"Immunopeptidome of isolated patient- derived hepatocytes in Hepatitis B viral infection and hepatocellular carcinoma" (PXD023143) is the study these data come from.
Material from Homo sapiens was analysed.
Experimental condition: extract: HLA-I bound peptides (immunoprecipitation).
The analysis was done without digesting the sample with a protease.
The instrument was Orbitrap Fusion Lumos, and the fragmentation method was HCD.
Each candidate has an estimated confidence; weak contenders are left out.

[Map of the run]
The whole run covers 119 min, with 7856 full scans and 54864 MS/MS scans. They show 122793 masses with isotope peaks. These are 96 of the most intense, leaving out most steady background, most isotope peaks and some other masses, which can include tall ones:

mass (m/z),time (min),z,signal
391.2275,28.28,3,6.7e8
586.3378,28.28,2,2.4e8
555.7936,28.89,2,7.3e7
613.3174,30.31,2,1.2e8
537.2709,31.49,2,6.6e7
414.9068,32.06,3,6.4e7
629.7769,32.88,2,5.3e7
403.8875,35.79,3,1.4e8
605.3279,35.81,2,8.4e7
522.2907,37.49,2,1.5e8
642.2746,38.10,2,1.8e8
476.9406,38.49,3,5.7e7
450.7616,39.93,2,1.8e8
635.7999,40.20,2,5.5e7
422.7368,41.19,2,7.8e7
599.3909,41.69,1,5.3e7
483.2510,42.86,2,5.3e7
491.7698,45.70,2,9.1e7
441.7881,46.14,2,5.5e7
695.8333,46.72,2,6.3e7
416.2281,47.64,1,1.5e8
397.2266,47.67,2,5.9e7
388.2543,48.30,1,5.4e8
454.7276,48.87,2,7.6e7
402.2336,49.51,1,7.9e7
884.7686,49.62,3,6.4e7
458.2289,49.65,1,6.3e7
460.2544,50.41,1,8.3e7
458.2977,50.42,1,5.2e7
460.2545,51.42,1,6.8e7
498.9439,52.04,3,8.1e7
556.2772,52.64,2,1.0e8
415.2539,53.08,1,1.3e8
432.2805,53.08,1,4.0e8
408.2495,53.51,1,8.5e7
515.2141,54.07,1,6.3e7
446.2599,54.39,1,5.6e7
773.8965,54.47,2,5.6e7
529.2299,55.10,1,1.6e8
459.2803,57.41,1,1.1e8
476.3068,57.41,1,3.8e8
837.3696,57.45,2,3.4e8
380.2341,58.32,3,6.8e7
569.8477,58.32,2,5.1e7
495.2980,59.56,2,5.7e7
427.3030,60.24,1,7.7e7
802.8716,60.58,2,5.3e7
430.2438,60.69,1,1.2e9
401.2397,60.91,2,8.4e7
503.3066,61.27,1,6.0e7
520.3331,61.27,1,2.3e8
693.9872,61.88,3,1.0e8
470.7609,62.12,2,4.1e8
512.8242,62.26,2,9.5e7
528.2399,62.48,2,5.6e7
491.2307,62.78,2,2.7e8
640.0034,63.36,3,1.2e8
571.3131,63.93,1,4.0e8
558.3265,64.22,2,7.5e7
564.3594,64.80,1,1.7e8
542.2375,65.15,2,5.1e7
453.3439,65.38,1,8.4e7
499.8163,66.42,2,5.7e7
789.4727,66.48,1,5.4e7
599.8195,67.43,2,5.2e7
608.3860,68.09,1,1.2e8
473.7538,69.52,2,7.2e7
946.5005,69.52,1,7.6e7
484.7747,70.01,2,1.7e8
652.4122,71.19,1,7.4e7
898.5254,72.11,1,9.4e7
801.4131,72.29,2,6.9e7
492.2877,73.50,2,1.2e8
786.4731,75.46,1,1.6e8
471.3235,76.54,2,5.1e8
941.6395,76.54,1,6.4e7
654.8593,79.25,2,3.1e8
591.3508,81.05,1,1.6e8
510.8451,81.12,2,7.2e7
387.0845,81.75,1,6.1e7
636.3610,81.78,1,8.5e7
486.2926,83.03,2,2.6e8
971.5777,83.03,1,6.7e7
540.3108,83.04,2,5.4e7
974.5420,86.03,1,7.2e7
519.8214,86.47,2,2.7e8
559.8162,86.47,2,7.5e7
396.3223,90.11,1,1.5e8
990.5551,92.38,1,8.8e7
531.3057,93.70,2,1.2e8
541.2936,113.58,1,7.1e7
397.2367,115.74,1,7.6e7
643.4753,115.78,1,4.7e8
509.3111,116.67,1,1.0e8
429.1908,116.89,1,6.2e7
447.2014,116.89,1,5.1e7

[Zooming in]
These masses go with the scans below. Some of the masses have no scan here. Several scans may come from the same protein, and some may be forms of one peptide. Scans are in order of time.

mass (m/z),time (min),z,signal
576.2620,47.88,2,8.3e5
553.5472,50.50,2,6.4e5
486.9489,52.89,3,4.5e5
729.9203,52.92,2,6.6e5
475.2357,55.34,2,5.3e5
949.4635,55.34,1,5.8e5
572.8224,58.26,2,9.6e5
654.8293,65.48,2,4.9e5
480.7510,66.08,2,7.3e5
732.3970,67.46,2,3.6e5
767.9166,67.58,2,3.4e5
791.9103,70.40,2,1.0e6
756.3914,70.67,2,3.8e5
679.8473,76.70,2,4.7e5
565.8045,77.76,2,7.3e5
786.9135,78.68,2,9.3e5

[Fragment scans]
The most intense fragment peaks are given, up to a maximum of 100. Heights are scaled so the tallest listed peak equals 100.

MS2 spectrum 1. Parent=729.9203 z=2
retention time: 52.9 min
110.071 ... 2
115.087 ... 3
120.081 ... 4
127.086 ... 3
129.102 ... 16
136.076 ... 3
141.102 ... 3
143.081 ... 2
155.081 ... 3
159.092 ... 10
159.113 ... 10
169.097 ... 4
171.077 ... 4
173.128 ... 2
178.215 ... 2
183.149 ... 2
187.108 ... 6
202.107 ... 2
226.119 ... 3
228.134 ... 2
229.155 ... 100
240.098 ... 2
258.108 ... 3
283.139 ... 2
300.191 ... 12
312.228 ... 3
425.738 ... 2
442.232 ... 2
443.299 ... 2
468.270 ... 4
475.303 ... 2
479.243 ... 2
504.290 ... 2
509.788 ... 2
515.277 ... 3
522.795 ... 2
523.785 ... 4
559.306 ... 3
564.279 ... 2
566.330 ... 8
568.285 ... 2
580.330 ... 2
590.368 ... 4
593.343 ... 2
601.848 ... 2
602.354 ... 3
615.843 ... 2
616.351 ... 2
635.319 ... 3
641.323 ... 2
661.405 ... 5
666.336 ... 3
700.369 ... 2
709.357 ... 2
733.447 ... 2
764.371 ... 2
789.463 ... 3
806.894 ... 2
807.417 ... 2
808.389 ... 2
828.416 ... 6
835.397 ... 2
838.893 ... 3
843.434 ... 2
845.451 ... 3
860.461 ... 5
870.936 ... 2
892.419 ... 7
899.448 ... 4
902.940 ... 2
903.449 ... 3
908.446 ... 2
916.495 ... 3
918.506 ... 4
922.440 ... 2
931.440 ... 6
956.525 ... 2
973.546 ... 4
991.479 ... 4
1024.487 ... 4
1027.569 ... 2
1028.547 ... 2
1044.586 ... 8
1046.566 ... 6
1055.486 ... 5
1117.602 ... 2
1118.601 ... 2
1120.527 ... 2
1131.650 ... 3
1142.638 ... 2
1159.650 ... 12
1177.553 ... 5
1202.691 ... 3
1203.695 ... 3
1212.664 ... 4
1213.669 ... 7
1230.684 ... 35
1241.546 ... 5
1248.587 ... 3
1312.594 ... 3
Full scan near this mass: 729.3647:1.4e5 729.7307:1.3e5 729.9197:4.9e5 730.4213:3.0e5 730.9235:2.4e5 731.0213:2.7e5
First choice: SVKKFAQEQIAPL
Confidence: confident, 99%
Other candidates: -
From: Short/branched chain specific acyl-CoA dehydrogenase, mitochondrial (ACADSB, P45954)
What each peak is:
m/z 229.155: y2
m/z 300.191: y3
m/z 187.108: b2
m/z 443.299: b4
m/z 590.368: b5
m/z 661.405: b6
m/z 789.463: b7
m/z 918.506: b8
m/z 1046.566: b9
m/z 523.785: b9++
m/z 1159.650: b10
m/z 580.330: b10++
m/z 1230.684: b11
m/z 615.843: b11++
m/z 169.097: b2-H2O
m/z 1028.547: b9-H2O
m/z 515.277: b9-NH3++
m/z 1213.669: b11-NH3
m/z 159.113: a2
m/z 1131.650: a10
m/z 1202.691: a11
m/z 240.098: int QE-H2O
m/z 258.108: int QE
m/z 442.232: int EQIA
m/z 475.303: int KKFA
m/z 120.081: immonium F
m/z 1203.695: a11 13C

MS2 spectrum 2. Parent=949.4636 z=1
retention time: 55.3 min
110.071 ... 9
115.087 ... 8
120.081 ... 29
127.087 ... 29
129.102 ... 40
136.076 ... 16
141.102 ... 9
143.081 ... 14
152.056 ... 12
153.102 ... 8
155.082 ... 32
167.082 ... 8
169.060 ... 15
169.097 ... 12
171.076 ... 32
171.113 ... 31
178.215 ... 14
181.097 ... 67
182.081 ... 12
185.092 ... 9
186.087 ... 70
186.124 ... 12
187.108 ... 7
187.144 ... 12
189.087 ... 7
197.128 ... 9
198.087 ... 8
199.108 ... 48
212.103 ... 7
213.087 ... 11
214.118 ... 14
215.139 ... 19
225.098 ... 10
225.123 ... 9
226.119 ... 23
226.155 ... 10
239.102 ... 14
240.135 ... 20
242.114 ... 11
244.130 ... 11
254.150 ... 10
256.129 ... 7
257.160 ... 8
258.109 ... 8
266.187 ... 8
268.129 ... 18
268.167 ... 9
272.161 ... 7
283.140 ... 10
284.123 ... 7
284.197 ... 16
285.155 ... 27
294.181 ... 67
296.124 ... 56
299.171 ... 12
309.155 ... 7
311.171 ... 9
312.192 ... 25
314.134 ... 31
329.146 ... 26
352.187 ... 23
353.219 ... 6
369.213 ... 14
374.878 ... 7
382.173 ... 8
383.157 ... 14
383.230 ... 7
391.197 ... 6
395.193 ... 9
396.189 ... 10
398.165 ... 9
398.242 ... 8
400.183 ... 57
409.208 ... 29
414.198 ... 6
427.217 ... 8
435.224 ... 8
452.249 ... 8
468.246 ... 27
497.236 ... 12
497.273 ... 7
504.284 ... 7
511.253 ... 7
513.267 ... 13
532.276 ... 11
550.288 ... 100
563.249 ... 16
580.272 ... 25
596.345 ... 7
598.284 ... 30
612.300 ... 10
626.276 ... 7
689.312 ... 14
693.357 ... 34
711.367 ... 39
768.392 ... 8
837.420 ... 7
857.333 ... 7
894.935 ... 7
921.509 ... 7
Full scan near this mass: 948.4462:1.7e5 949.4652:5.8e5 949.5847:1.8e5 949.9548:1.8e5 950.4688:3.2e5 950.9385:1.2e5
First choice: ANVDPTIGY
Confidence: confident, 99%
Other candidates: -
From: Short/branched chain specific acyl-CoA dehydrogenase, mitochondrial (ACADSB, P45954)
What each peak is:
m/z 182.081: y1
m/z 239.102: y2
m/z 352.187: y3
m/z 550.288: y5
m/z 186.087: b2
m/z 285.155: b3
m/z 400.183: b4
m/z 497.236: b5
m/z 598.284: b6
m/z 711.367: b7
m/z 768.392: b8
m/z 435.224: y4-H2O
m/z 532.276: y5-H2O
m/z 382.173: b4-H2O
m/z 383.157: b4-NH3
m/z 580.272: b6-H2O
m/z 693.357: b7-H2O
m/z 257.160: a3
m/z 254.150: int TIG-H2O
m/z 272.161: int TIG
m/z 294.181: int PTI-H2O
m/z 296.124: int DPT-H2O
m/z 312.192: int PTI
m/z 314.134: int DPT
m/z 329.146: int NVD
m/z 369.213: int PTIG
m/z 427.217: int DPTI
m/z 136.076: immonium Y

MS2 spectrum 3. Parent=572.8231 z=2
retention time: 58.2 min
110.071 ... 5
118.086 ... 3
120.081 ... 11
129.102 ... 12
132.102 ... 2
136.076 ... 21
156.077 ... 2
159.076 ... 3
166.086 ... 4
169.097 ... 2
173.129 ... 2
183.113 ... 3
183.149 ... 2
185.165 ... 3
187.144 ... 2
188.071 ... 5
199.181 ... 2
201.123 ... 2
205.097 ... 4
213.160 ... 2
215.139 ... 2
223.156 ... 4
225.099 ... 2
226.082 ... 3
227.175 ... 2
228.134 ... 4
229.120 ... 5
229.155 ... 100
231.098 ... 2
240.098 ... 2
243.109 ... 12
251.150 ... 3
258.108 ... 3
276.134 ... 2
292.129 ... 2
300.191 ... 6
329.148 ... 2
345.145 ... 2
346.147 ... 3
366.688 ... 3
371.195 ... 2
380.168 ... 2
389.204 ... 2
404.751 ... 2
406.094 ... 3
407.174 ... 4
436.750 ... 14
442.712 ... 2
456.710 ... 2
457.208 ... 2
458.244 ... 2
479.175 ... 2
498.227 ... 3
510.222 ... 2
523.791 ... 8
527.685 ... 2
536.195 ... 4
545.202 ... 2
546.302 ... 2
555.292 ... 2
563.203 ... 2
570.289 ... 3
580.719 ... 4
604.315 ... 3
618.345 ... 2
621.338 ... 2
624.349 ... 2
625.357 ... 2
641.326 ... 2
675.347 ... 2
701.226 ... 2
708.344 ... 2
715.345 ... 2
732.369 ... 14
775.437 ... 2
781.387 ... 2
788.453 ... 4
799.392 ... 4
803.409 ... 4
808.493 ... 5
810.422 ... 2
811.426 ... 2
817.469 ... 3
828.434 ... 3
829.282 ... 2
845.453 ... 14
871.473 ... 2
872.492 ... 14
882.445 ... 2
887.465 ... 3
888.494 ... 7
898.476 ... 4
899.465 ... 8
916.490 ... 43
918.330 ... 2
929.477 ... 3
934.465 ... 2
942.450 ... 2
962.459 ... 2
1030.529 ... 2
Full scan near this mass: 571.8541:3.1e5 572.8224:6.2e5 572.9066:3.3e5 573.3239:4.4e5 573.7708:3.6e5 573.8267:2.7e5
Relative to scan 1, the neutral mass is about 314.19 Da lighter. The peaks in common include that scan's y2 and y3. Moved by the same mass, divided by the ion's charge: that scan's b8 to 604.315 (b5 here), b9 to 732.369 (b6 here), b9++ to 366.688 (b6++ here), b10 to 845.453 (b7 here), b11 to 916.490 (b8 here).
First choice: KFAQEQIAPL
Confidence: confident, 99%
Other candidates: -
From: Short/branched chain specific acyl-CoA dehydrogenase, mitochondrial (ACADSB, P45954)
What each peak is:
m/z 132.102: y1
m/z 229.155: y2
m/z 300.191: y3
m/z 604.315: b5
m/z 732.369: b6
m/z 366.688: b6++
m/z 845.453: b7
m/z 916.490: b8
m/z 458.244: b4-NH3
m/z 715.345: b6-NH3
m/z 828.434: b7-NH3
m/z 898.476: b8-H2O
m/z 899.465: b8-NH3
m/z 888.494: a8
m/z 169.097: int AP
m/z 240.098: int QE-H2O
m/z 258.108: int QE
m/z 329.148: int AQE
m/z 371.195: int EQI
m/z 457.208: int AQEQ
m/z 120.081: immonium F

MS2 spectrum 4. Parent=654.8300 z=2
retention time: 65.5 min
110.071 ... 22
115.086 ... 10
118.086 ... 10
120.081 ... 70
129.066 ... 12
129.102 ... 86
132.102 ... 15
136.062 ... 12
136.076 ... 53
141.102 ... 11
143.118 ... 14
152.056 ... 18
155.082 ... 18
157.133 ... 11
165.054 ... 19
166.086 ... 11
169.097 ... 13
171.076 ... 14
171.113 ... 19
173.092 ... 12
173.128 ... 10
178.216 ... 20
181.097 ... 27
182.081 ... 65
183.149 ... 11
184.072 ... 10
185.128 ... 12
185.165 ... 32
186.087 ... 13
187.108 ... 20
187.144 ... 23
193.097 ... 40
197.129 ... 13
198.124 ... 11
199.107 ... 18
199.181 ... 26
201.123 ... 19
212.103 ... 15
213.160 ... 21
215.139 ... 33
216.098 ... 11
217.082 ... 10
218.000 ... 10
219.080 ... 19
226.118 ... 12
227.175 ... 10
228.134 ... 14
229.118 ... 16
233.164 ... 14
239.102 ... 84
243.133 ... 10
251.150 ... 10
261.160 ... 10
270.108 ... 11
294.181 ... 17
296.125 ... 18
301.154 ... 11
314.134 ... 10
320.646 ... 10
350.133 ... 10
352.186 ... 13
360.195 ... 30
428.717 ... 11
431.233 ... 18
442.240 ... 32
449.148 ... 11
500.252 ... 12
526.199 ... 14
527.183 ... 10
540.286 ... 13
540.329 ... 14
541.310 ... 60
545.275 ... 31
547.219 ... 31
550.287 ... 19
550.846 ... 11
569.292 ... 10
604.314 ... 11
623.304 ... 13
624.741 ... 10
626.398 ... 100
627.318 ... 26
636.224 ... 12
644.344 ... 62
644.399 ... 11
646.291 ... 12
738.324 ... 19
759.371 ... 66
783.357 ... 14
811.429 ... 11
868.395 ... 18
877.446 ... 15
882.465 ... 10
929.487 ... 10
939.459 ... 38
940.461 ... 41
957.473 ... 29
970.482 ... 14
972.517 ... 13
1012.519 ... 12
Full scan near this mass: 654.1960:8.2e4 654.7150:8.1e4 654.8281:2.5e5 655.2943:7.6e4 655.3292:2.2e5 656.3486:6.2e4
Relative to scan 2, the neutral mass is about 359.19 Da heavier. Recurring here: that scan's y1, y2, y3 and y5. Moved by the same mass: that scan's b2 to 545.275 (b5 here), b3 to 644.344 (b6 here), b4 to 759.371 (b7 here), b6 to 957.473 (b9 here).
First choice: LVM[Oxidation]ANVDPTIGY
Confidence: confident, 99%
Other candidates: -
From: Short/branched chain specific acyl-CoA dehydrogenase, mitochondrial (ACADSB, P45954)
What each peak is:
m/z 182.081: y1
m/z 239.102: y2
m/z 352.186: y3
m/z 550.287: y5
m/z 213.160: b2
m/z 360.195: b3
m/z 431.233: b4
m/z 545.275: b5
m/z 644.344: b6
m/z 759.371: b7
m/z 957.473: b9
m/z 627.318: b6-NH3
m/z 939.459: b9-H2O
m/z 185.165: a2
m/z 296.125: int DPT-H2O
m/z 314.134: int DPT
m/z 136.076: immonium Y
m/z 940.461: b9-H2O 13C

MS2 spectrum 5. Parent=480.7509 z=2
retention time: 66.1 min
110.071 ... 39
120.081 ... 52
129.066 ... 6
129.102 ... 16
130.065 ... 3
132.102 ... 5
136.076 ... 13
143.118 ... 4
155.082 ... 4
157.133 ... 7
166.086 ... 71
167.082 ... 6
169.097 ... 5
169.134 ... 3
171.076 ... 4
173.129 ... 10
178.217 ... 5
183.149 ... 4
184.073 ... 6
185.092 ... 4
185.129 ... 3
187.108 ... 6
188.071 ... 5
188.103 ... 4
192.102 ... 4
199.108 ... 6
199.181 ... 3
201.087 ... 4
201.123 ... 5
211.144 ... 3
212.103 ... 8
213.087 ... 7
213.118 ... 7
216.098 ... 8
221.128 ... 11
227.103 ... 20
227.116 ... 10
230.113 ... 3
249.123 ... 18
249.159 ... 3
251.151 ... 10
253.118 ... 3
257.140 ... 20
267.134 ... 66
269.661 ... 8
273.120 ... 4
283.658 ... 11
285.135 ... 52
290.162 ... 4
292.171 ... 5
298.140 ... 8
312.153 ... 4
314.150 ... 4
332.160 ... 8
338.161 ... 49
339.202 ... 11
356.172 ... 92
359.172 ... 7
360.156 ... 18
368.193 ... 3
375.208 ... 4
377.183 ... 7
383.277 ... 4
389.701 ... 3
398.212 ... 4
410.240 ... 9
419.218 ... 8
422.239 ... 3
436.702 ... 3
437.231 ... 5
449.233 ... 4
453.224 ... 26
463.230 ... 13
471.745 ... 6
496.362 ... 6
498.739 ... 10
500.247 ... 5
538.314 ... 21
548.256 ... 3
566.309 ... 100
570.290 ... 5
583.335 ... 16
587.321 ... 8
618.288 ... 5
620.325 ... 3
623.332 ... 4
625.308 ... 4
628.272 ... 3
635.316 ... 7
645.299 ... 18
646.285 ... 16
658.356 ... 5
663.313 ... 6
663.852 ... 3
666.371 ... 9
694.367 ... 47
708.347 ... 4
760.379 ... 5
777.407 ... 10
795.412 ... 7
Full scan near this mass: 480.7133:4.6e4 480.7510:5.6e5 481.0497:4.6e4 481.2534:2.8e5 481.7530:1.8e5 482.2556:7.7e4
First choice: HFAPLQTF
Confidence: confident, 99%
Other candidates: -
From: Short/branched chain specific acyl-CoA dehydrogenase, mitochondrial (ACADSB, P45954)
What each peak is:
m/z 166.086: y1
m/z 267.134: y2
m/z 285.135: b2
m/z 356.172: b3
m/z 453.224: b4
m/z 227.116: b4++
m/z 566.309: b5
m/z 283.658: b5++
m/z 694.367: b6
m/z 795.412: b7
m/z 398.212: b7++
m/z 249.123: y2-H2O
m/z 377.183: y3-H2O
m/z 587.321: y5-H2O
m/z 658.356: y6-H2O
m/z 338.161: b3-H2O
m/z 777.407: b7-H2O
m/z 389.701: b7-NH3++
m/z 257.140: a2
m/z 538.314: a5
m/z 666.371: a6
m/z 471.745: p-H2O++
m/z 169.097: int AP
m/z 183.149: int PL-CO
m/z 211.144: int PL
m/z 212.103: int QT-H2O
m/z 230.113: int QT
m/z 339.202: int PLQ
m/z 410.240: int APLQ
m/z 110.071: immonium H
m/z 120.081: immonium F

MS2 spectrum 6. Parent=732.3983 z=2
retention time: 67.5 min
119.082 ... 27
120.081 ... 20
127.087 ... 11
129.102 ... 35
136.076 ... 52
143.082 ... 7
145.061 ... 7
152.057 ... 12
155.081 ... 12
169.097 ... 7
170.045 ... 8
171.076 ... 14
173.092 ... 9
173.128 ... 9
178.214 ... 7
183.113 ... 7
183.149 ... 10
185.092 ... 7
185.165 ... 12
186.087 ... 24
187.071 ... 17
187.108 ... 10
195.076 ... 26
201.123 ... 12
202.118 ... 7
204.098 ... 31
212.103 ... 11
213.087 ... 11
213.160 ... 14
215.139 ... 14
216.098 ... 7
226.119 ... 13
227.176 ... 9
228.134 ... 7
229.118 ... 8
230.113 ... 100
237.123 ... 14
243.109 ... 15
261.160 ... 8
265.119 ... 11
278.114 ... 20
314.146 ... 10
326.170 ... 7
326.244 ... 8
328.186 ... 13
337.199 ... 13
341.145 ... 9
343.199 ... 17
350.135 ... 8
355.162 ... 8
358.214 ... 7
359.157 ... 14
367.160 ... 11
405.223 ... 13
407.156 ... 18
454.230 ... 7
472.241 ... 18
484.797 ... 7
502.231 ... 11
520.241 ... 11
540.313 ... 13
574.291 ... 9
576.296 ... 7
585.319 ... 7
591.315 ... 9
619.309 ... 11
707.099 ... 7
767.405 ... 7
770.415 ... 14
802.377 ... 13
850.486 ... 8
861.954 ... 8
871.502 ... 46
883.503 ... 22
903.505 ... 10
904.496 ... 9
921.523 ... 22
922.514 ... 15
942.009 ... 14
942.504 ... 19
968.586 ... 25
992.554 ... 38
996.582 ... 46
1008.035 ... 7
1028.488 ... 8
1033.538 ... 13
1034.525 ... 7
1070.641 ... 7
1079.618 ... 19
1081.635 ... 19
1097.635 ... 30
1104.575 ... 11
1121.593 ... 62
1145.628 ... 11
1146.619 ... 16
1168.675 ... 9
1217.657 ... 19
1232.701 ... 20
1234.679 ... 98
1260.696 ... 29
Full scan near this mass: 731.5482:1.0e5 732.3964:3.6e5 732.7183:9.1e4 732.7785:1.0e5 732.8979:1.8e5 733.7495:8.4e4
First choice: TQLEAARLLTYNA
Confidence: confident, 99%
Other candidates: -
From: Short/branched chain specific acyl-CoA dehydrogenase, mitochondrial (ACADSB, P45954)
What each peak is:
m/z 204.098: y2
m/z 367.160: y3
m/z 850.486: y7
m/z 921.523: y8
m/z 992.554: y9
m/z 1121.593: y10
m/z 1234.679: y11
m/z 230.113: b2
m/z 343.199: b3
m/z 472.241: b4
m/z 770.415: b7
m/z 883.503: b8
m/z 996.582: b9
m/z 1097.635: b10
m/z 1260.696: b11
m/z 186.087: y2-H2O
m/z 187.071: y2-NH3
m/z 350.135: y3-NH3
m/z 903.505: y8-H2O
m/z 904.496: y8-NH3
m/z 1104.575: y10-NH3
m/z 1217.657: y11-NH3
m/z 212.103: b2-H2O
m/z 213.087: b2-NH3
m/z 326.170: b3-NH3
m/z 454.230: b4-H2O
m/z 1079.618: b10-H2O
m/z 540.313: b10-H2O++
m/z 202.118: a2
m/z 968.586: a9
m/z 1232.701: a11
m/z 143.082: int AA
m/z 215.139: int LT
m/z 227.176: int LL
m/z 237.123: int TY-CO
m/z 265.119: int TY
m/z 278.114: int YN
m/z 136.076: immonium Y

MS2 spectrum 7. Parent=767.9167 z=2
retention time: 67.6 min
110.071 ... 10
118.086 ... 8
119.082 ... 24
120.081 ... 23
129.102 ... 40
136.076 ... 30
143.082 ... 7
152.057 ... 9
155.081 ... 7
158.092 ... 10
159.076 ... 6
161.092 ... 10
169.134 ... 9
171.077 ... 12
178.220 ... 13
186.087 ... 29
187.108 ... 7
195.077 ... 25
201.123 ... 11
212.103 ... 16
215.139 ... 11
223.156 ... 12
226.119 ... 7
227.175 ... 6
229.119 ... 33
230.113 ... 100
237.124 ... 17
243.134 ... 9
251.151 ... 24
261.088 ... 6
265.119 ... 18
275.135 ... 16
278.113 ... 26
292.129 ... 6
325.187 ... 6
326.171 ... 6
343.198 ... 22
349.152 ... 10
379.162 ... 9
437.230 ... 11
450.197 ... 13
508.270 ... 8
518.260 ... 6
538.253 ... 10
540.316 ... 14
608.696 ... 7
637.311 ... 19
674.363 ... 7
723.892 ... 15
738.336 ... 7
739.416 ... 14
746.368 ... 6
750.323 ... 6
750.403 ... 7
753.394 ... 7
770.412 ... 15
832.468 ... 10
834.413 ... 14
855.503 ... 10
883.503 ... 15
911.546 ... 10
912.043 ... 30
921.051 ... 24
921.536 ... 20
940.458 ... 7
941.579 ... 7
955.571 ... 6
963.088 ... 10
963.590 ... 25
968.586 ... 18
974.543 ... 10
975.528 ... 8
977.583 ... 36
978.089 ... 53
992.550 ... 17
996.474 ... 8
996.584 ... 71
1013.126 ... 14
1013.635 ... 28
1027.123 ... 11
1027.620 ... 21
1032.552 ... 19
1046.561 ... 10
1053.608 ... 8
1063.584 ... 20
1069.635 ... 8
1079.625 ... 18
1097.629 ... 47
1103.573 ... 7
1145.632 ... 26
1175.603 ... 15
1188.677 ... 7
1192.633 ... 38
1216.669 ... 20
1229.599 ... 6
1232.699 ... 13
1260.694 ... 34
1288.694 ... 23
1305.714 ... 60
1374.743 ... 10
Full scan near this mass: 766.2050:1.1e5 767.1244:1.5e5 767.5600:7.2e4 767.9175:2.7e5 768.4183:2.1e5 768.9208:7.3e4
Compared with scan 6, the neutral mass is about 71.04 Da heavier. The peaks in common include that scan's b2, b3, b7, b8, b9, b10 and b11. Moved by the same mass: scan 6's y2 to 275.135 (y3 here), y8 to 992.550 (y9 here), y9 to 1063.584 (y10 here), y10 to 1192.633 (y11 here), y11 to 1305.714 (y12 here).
First choice: TQLEAARLLTYNAA
Confidence: confident, 99%
Other candidates: -
From: Short/branched chain specific acyl-CoA dehydrogenase, mitochondrial (ACADSB, P45954)
What each peak is:
m/z 161.092: y2
m/z 275.135: y3
m/z 992.550: y9
m/z 1063.584: y10
m/z 1192.633: y11
m/z 1305.714: y12
m/z 230.113: b2
m/z 343.198: b3
m/z 770.412: b7
m/z 883.503: b8
m/z 996.584: b9
m/z 1097.629: b10
m/z 1260.694: b11
m/z 1374.743: b12
m/z 143.082: y2-H2O
m/z 974.543: y9-H2O
m/z 975.528: y9-NH3
m/z 1046.561: y10-NH3
m/z 1175.603: y11-NH3
m/z 1288.694: y12-NH3
m/z 212.103: b2-H2O
m/z 325.187: b3-H2O
m/z 326.171: b3-NH3
m/z 753.394: b7-NH3
m/z 1079.625: b10-H2O
m/z 540.316: b10-H2O++
m/z 855.503: a8
m/z 968.586: a9
m/z 1069.635: a10
m/z 1232.699: a11
m/z 349.152: int YNA
m/z 379.162: int TYN
m/z 450.197: int TYNA
m/z 136.076: immonium Y

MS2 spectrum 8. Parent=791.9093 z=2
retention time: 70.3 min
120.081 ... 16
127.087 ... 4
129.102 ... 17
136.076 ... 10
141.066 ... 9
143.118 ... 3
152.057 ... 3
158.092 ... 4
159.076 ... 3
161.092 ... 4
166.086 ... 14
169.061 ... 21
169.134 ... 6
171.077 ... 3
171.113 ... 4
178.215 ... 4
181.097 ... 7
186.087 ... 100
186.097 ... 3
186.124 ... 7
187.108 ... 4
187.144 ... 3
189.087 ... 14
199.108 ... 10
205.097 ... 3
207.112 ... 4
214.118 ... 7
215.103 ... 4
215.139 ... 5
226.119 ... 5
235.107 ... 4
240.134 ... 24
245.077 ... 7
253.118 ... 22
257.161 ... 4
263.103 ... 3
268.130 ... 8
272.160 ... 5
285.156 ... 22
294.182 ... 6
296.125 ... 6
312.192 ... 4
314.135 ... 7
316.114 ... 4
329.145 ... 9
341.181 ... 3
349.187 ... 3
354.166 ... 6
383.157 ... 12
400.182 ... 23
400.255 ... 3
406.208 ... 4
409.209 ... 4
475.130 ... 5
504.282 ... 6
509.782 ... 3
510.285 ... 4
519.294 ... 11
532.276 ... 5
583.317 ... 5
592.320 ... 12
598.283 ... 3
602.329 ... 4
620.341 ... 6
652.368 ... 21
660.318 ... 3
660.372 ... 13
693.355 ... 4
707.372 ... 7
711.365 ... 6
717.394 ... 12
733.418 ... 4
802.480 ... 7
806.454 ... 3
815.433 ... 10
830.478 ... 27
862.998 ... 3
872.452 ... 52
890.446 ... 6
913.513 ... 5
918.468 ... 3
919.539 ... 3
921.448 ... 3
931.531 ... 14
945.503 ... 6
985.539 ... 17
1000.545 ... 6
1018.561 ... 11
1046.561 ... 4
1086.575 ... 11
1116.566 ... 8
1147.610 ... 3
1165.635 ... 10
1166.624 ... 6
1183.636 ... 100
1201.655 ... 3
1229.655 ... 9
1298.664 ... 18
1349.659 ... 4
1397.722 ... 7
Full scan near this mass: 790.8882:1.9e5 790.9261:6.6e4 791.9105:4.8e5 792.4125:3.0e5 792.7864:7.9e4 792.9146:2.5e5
Against scan 2, the neutral mass is about 633.35 Da heavier. Recurring here: scan 2's b2, b3, b4, b6 and b7. Shifted by that mass: scan 2's y1 to 815.433 (y7 here), y2 to 872.452 (y8 here), y3 to 985.539 (y9 here), y5 to 1183.636 (y11 here).
First choice: ANVDPTIGYKGITSF
Confidence: confident, 99%
Other candidates: -
From: Short/branched chain specific acyl-CoA dehydrogenase, mitochondrial (ACADSB, P45954)
What each peak is:
m/z 166.086: y1
m/z 253.118: y2
m/z 354.166: y3
m/z 652.368: y6
m/z 815.433: y7
m/z 872.452: y8
m/z 985.539: y9
m/z 1086.575: y10
m/z 1183.636: y11
m/z 592.320: y11++
m/z 1298.664: y12
m/z 1397.722: y13
m/z 186.087: b2
m/z 285.156: b3
m/z 400.182: b4
m/z 598.283: b6
m/z 711.365: b7
m/z 1116.566: b11
m/z 1229.655: b12
m/z 235.107: y2-H2O
m/z 1165.635: y11-H2O
m/z 583.317: y11-H2O++
m/z 169.061: b2-NH3
m/z 268.130: b3-NH3
m/z 383.157: b4-NH3
m/z 693.355: b7-H2O
m/z 158.092: a2
m/z 257.161: a3
m/z 1201.655: a12
m/z 143.118: int IG-CO
m/z 161.092: int TS-CO
m/z 171.077: int TS-H2O
m/z 171.113: int IG
m/z 181.097: int PT-H2O
m/z 186.124: int KG
m/z 187.108: int VD-CO
m/z 187.144: int TI-CO
m/z 189.087: int TS
m/z 199.108: int PT
m/z 214.118: int NV
m/z 215.103: int VD
m/z 215.139: int TI
m/z 272.160: int TIG
m/z 294.182: int PTI-H2O
m/z 296.125: int DPT-H2O
m/z 312.192: int PTI
m/z 314.135: int DPT
m/z 329.145: int NVD
m/z 349.187: int GYK
m/z 400.255: int KGIT
m/z 406.208: int GYKG
m/z 532.276: int PTIGY
m/z 660.372: int PTIGYK
m/z 120.081: immonium F
m/z 136.076: immonium Y

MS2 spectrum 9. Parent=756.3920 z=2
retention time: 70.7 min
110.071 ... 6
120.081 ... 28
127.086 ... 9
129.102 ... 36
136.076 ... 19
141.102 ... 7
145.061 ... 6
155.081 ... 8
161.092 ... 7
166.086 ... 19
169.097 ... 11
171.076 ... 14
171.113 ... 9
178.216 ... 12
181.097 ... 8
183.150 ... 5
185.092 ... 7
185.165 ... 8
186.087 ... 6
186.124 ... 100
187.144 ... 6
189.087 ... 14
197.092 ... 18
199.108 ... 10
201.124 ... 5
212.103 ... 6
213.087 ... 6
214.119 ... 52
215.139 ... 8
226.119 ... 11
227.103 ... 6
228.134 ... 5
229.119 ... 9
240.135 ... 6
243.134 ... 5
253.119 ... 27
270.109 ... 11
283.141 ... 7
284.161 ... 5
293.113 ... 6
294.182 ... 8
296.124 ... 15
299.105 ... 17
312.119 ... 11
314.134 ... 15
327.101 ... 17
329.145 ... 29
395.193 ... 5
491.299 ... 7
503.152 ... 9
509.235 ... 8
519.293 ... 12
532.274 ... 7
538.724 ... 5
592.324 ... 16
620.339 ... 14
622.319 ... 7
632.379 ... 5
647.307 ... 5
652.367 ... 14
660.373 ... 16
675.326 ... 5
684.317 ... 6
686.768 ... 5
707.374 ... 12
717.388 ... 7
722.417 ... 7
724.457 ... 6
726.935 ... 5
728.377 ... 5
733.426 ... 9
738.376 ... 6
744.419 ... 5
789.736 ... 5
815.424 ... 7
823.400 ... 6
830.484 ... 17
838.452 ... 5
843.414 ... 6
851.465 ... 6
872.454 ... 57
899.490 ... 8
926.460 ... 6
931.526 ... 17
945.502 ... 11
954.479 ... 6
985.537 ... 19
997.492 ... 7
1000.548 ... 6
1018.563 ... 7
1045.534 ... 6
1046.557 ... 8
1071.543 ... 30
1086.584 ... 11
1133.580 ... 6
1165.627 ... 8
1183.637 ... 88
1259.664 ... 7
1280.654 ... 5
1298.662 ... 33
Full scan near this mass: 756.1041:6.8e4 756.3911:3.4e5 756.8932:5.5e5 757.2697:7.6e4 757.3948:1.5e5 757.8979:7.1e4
Compared with scan 8, this peptide measures about 71.03 Da lighter. Recurring here: that scan's y6, y7, y8, y9, y10, y11, y11++ and y12. Shifted by that mass: scan 8's b3 to 214.119 (b2 here), b4 to 329.145 (b3 here), b11 to 1045.534 (b10 here).
First choice: NVDPTIGYKGITSF
Confidence: confident, 99%
Other candidates: -
From: Short/branched chain specific acyl-CoA dehydrogenase, mitochondrial (ACADSB, P45954)
What each peak is:
m/z 166.086: y1
m/z 253.119: y2
m/z 652.367: y6
m/z 815.424: y7
m/z 872.454: y8
m/z 985.537: y9
m/z 1086.584: y10
m/z 1183.637: y11
m/z 592.324: y11++
m/z 1298.662: y12
m/z 214.119: b2
m/z 329.145: b3
m/z 1045.534: b10
m/z 1259.664: b12
m/z 1165.627: y11-H2O
m/z 1280.654: y12-H2O
m/z 197.092: b2-NH3
m/z 312.119: b3-NH3
m/z 509.235: b5-H2O
m/z 622.319: b6-H2O
m/z 186.124: a2
m/z 161.092: int TS-CO
m/z 171.076: int TS-H2O
m/z 171.113: int IG
m/z 181.097: int PT-H2O
m/z 185.092: int DP-CO
m/z 187.144: int TI-CO
m/z 189.087: int TS
m/z 199.108: int PT
m/z 213.087: int DP
m/z 215.139: int TI
m/z 296.124: int DPT-H2O
m/z 314.134: int DPT
m/z 532.274: int PTIGY
m/z 660.373: int PTIGYK
m/z 120.081: immonium F
m/z 136.076: immonium Y

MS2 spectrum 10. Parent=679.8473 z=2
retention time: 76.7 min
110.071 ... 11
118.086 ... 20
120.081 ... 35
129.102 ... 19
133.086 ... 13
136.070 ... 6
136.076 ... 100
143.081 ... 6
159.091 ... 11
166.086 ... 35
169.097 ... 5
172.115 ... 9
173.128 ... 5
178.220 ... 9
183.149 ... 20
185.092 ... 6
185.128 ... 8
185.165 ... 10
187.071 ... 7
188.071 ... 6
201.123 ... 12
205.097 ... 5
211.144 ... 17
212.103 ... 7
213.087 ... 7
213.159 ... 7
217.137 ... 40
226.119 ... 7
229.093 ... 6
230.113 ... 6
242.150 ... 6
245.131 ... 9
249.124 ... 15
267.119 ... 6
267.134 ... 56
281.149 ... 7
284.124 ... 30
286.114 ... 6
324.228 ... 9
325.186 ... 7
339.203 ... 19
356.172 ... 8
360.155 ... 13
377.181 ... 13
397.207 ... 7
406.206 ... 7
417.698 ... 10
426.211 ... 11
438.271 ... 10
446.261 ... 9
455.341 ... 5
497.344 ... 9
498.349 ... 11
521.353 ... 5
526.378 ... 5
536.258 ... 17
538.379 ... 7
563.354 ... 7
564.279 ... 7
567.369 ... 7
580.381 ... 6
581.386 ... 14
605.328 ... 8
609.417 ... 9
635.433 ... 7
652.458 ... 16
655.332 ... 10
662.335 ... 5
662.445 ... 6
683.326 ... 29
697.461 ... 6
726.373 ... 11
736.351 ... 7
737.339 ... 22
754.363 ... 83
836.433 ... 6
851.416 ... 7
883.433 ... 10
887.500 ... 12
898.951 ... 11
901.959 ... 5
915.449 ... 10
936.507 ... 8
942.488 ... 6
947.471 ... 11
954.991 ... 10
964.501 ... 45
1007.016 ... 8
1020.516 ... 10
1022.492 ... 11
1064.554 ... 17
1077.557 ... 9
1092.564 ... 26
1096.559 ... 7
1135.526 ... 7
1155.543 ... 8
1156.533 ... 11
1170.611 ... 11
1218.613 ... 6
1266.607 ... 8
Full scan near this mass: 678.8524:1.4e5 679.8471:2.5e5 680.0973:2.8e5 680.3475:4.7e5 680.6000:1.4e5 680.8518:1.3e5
Compared with scan 5, this peptide measures about 398.19 Da heavier. Recurring here: that scan's y1 and y2. Moved by the same mass, divided by the ion's charge: that scan's b2 to 683.326 (b6 here), b3 to 754.363 (b7 here), b4 to 851.416 (b8 here), b4++ to 426.211 (b8++ here), b5 to 964.501 (b9 here).
First choice: NNGIHFAPLQTF
Confidence: confident, 99%
Other candidates: -
From: Short/branched chain specific acyl-CoA dehydrogenase, mitochondrial (ACADSB, P45954)
What each peak is:
m/z 166.086: y1
m/z 267.134: y2
m/z 605.328: y5
m/z 229.093: b2
m/z 286.114: b3
m/z 536.258: b5
m/z 683.326: b6
m/z 754.363: b7
m/z 851.416: b8
m/z 426.211: b8++
m/z 964.501: b9
m/z 1092.564: b10
m/z 249.124: y2-H2O
m/z 377.181: y3-H2O
m/z 942.488: y8-H2O
m/z 736.351: b7-H2O
m/z 737.339: b7-NH3
m/z 417.698: b8-NH3++
m/z 947.471: b9-NH3
m/z 655.332: a6
m/z 726.373: a7
m/z 936.507: a9
m/z 339.203: int PLQ
m/z 356.172: int HFA
m/z 110.071: immonium H
m/z 120.081: immonium F

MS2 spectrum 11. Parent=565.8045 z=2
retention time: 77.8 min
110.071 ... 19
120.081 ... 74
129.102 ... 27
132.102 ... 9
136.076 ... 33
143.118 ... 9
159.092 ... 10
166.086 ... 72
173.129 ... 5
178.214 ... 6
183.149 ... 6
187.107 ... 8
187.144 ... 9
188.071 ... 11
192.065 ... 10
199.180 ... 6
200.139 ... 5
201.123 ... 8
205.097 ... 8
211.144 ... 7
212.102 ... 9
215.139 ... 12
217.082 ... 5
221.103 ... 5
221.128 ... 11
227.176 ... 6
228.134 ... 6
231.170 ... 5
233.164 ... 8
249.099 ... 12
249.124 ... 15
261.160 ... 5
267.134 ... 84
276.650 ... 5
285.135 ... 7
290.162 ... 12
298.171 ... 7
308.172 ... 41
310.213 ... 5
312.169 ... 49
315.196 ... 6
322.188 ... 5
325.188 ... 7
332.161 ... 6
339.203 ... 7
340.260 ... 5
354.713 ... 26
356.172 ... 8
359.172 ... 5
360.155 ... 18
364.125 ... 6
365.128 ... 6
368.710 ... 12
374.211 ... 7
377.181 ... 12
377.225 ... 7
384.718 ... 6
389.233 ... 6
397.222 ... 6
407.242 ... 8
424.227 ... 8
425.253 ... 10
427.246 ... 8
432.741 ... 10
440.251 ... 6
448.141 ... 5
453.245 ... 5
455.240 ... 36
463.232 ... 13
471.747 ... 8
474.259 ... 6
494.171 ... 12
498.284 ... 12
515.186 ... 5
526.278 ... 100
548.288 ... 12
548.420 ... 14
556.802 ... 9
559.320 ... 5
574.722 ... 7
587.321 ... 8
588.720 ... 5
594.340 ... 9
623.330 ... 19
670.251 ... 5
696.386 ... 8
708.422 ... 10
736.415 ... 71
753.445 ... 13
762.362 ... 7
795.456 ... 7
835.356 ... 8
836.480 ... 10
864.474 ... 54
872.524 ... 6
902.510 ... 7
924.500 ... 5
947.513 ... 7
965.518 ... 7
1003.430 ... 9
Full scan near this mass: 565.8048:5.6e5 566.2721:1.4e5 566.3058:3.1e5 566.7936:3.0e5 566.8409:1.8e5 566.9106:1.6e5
Relative to scan 5, this peptide measures about 170.11 Da heavier. Recurring here: scan 5's y1 and y2. Shifted by that mass, divided by the ion's charge: that scan's b2 to 455.240 (b4 here), b3 to 526.278 (b5 here), b4 to 623.330 (b6 here), b4++ to 312.169 (b6++ here), b5 to 736.415 (b7 here).
First choice: GIHFAPLQTF
Confidence: confident, 99%
Other candidates: -
From: Short/branched chain specific acyl-CoA dehydrogenase, mitochondrial (ACADSB, P45954)
What each peak is:
m/z 166.086: y1
m/z 267.134: y2
m/z 308.172: b3
m/z 455.240: b4
m/z 526.278: b5
m/z 623.330: b6
m/z 312.169: b6++
m/z 736.415: b7
m/z 368.710: b7++
m/z 864.474: b8
m/z 432.741: b8++
m/z 965.518: b9
m/z 249.124: y2-H2O
m/z 377.181: y3-H2O
m/z 587.321: y5-H2O
m/z 471.747: y8-H2O++
m/z 290.162: b3-H2O
m/z 424.227: b8-NH3++
m/z 947.513: b9-H2O
m/z 474.259: b9-H2O++
m/z 143.118: a2
m/z 427.246: a4
m/z 498.284: a5
m/z 708.422: a7
m/z 836.480: a8
m/z 556.802: p-H2O++
m/z 183.149: int PL-CO
m/z 211.144: int PL
m/z 285.135: int HF
m/z 339.203: int PLQ
m/z 356.172: int HFA
m/z 440.251: int PLQT
m/z 110.071: immonium H
m/z 120.081: immonium F

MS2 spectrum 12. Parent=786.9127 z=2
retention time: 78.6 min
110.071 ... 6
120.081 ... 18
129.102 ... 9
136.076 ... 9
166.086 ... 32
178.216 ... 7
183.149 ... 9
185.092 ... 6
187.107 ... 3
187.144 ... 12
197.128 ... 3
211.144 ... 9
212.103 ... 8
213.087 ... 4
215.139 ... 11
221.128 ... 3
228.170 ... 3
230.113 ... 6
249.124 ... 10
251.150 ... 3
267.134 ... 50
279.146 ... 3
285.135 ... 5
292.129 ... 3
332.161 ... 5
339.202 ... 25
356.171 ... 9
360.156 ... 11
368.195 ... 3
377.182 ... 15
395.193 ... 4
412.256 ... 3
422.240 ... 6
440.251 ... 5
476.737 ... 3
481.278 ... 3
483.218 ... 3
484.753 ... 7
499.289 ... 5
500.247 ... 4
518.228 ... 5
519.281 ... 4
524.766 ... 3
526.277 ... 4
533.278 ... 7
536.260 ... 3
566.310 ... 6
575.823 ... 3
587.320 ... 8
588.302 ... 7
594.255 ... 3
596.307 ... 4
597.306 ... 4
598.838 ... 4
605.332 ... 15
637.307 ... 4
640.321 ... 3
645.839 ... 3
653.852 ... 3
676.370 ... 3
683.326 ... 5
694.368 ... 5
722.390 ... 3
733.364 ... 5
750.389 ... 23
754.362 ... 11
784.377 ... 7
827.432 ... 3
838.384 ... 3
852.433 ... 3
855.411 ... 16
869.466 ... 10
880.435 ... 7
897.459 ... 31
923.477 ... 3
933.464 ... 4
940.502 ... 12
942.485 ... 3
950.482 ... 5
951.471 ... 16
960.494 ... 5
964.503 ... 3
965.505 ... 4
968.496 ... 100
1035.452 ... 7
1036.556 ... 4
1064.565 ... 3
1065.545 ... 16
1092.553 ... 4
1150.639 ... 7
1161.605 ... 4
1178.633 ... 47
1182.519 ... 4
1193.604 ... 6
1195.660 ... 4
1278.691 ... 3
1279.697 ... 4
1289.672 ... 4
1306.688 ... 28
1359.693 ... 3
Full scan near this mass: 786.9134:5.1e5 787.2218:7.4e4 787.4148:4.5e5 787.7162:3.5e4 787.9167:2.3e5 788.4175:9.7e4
Compared with scan 10, the neutral mass is about 214.13 Da heavier. The peaks in common include scan 10's y1, y2 and y5. Moved by the same mass: that scan's b3 to 500.247 (b5 here), b5 to 750.389 (b7 here), b6 to 897.459 (b8 here), b7 to 968.496 (b9 here), b8 to 1065.545 (b10 here).
First choice: ITNNGIHFAPLQTF
Confidence: confident, 99%
Other candidates: -
From: Short/branched chain specific acyl-CoA dehydrogenase, mitochondrial (ACADSB, P45954)
What each peak is:
m/z 166.086: y1
m/z 267.134: y2
m/z 395.193: y3
m/z 605.332: y5
m/z 676.370: y6
m/z 960.494: y8
m/z 215.139: b2
m/z 500.247: b5
m/z 750.389: b7
m/z 897.459: b8
m/z 968.496: b9
m/z 484.753: b9++
m/z 1065.545: b10
m/z 533.278: b10++
m/z 1178.633: b11
m/z 1306.688: b12
m/z 653.852: b12++
m/z 249.124: y2-H2O
m/z 377.182: y3-H2O
m/z 587.320: y5-H2O
m/z 588.302: y5-NH3
m/z 942.485: y8-H2O
m/z 197.128: b2-H2O
m/z 483.218: b5-NH3
m/z 596.307: b6-NH3
m/z 733.364: b7-NH3
m/z 880.435: b8-NH3
m/z 950.482: b9-H2O
m/z 951.471: b9-NH3
m/z 524.766: b10-NH3++
m/z 1161.605: b11-NH3
m/z 1289.672: b12-NH3
m/z 187.144: a2
m/z 722.390: a7
m/z 869.466: a8
m/z 940.502: a9
m/z 1150.639: a11
m/z 1278.691: a12
m/z 183.149: int PL-CO
m/z 211.144: int PL
m/z 212.103: int QT-H2O
m/z 230.113: int QT
m/z 251.150: int IH
m/z 285.135: int HF
m/z 339.202: int PLQ
m/z 356.171: int HFA
m/z 440.251: int PLQT
m/z 110.071: immonium H
m/z 120.081: immonium F
m/z 1279.697: a12 13C

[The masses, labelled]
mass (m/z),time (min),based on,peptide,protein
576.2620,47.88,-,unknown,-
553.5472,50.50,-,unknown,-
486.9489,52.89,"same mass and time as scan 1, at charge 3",SVKKFAQEQIAPL,ACADSB
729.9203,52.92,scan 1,SVKKFAQEQIAPL,ACADSB
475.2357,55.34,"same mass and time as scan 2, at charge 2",ANVDPTIGY,ACADSB
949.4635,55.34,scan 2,ANVDPTIGY,ACADSB
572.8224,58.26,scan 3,KFAQEQIAPL,ACADSB
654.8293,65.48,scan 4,LVM[Oxidation]ANVDPTIGY,ACADSB
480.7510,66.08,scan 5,HFAPLQTF,ACADSB
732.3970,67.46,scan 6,TQLEAARLLTYNA,ACADSB
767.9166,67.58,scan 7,TQLEAARLLTYNAA,ACADSB
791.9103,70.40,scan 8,ANVDPTIGYKGITSF,ACADSB
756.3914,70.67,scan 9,NVDPTIGYKGITSF,ACADSB
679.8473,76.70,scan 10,NNGIHFAPLQTF,ACADSB
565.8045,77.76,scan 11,GIHFAPLQTF,ACADSB
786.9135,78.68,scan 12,ITNNGIHFAPLQTF,ACADSB

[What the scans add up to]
- Scans 1, 2, 3, 4, 5, 6, 7, 8, 9, 10, 11 and 12: 12 peptides of Short/branched chain specific acyl-CoA dehydrogenase, mitochondrial (ACADSB, P45954). These scans cover residues 44-57, 67-79, 218-235 and 341-354 of its 432 residues.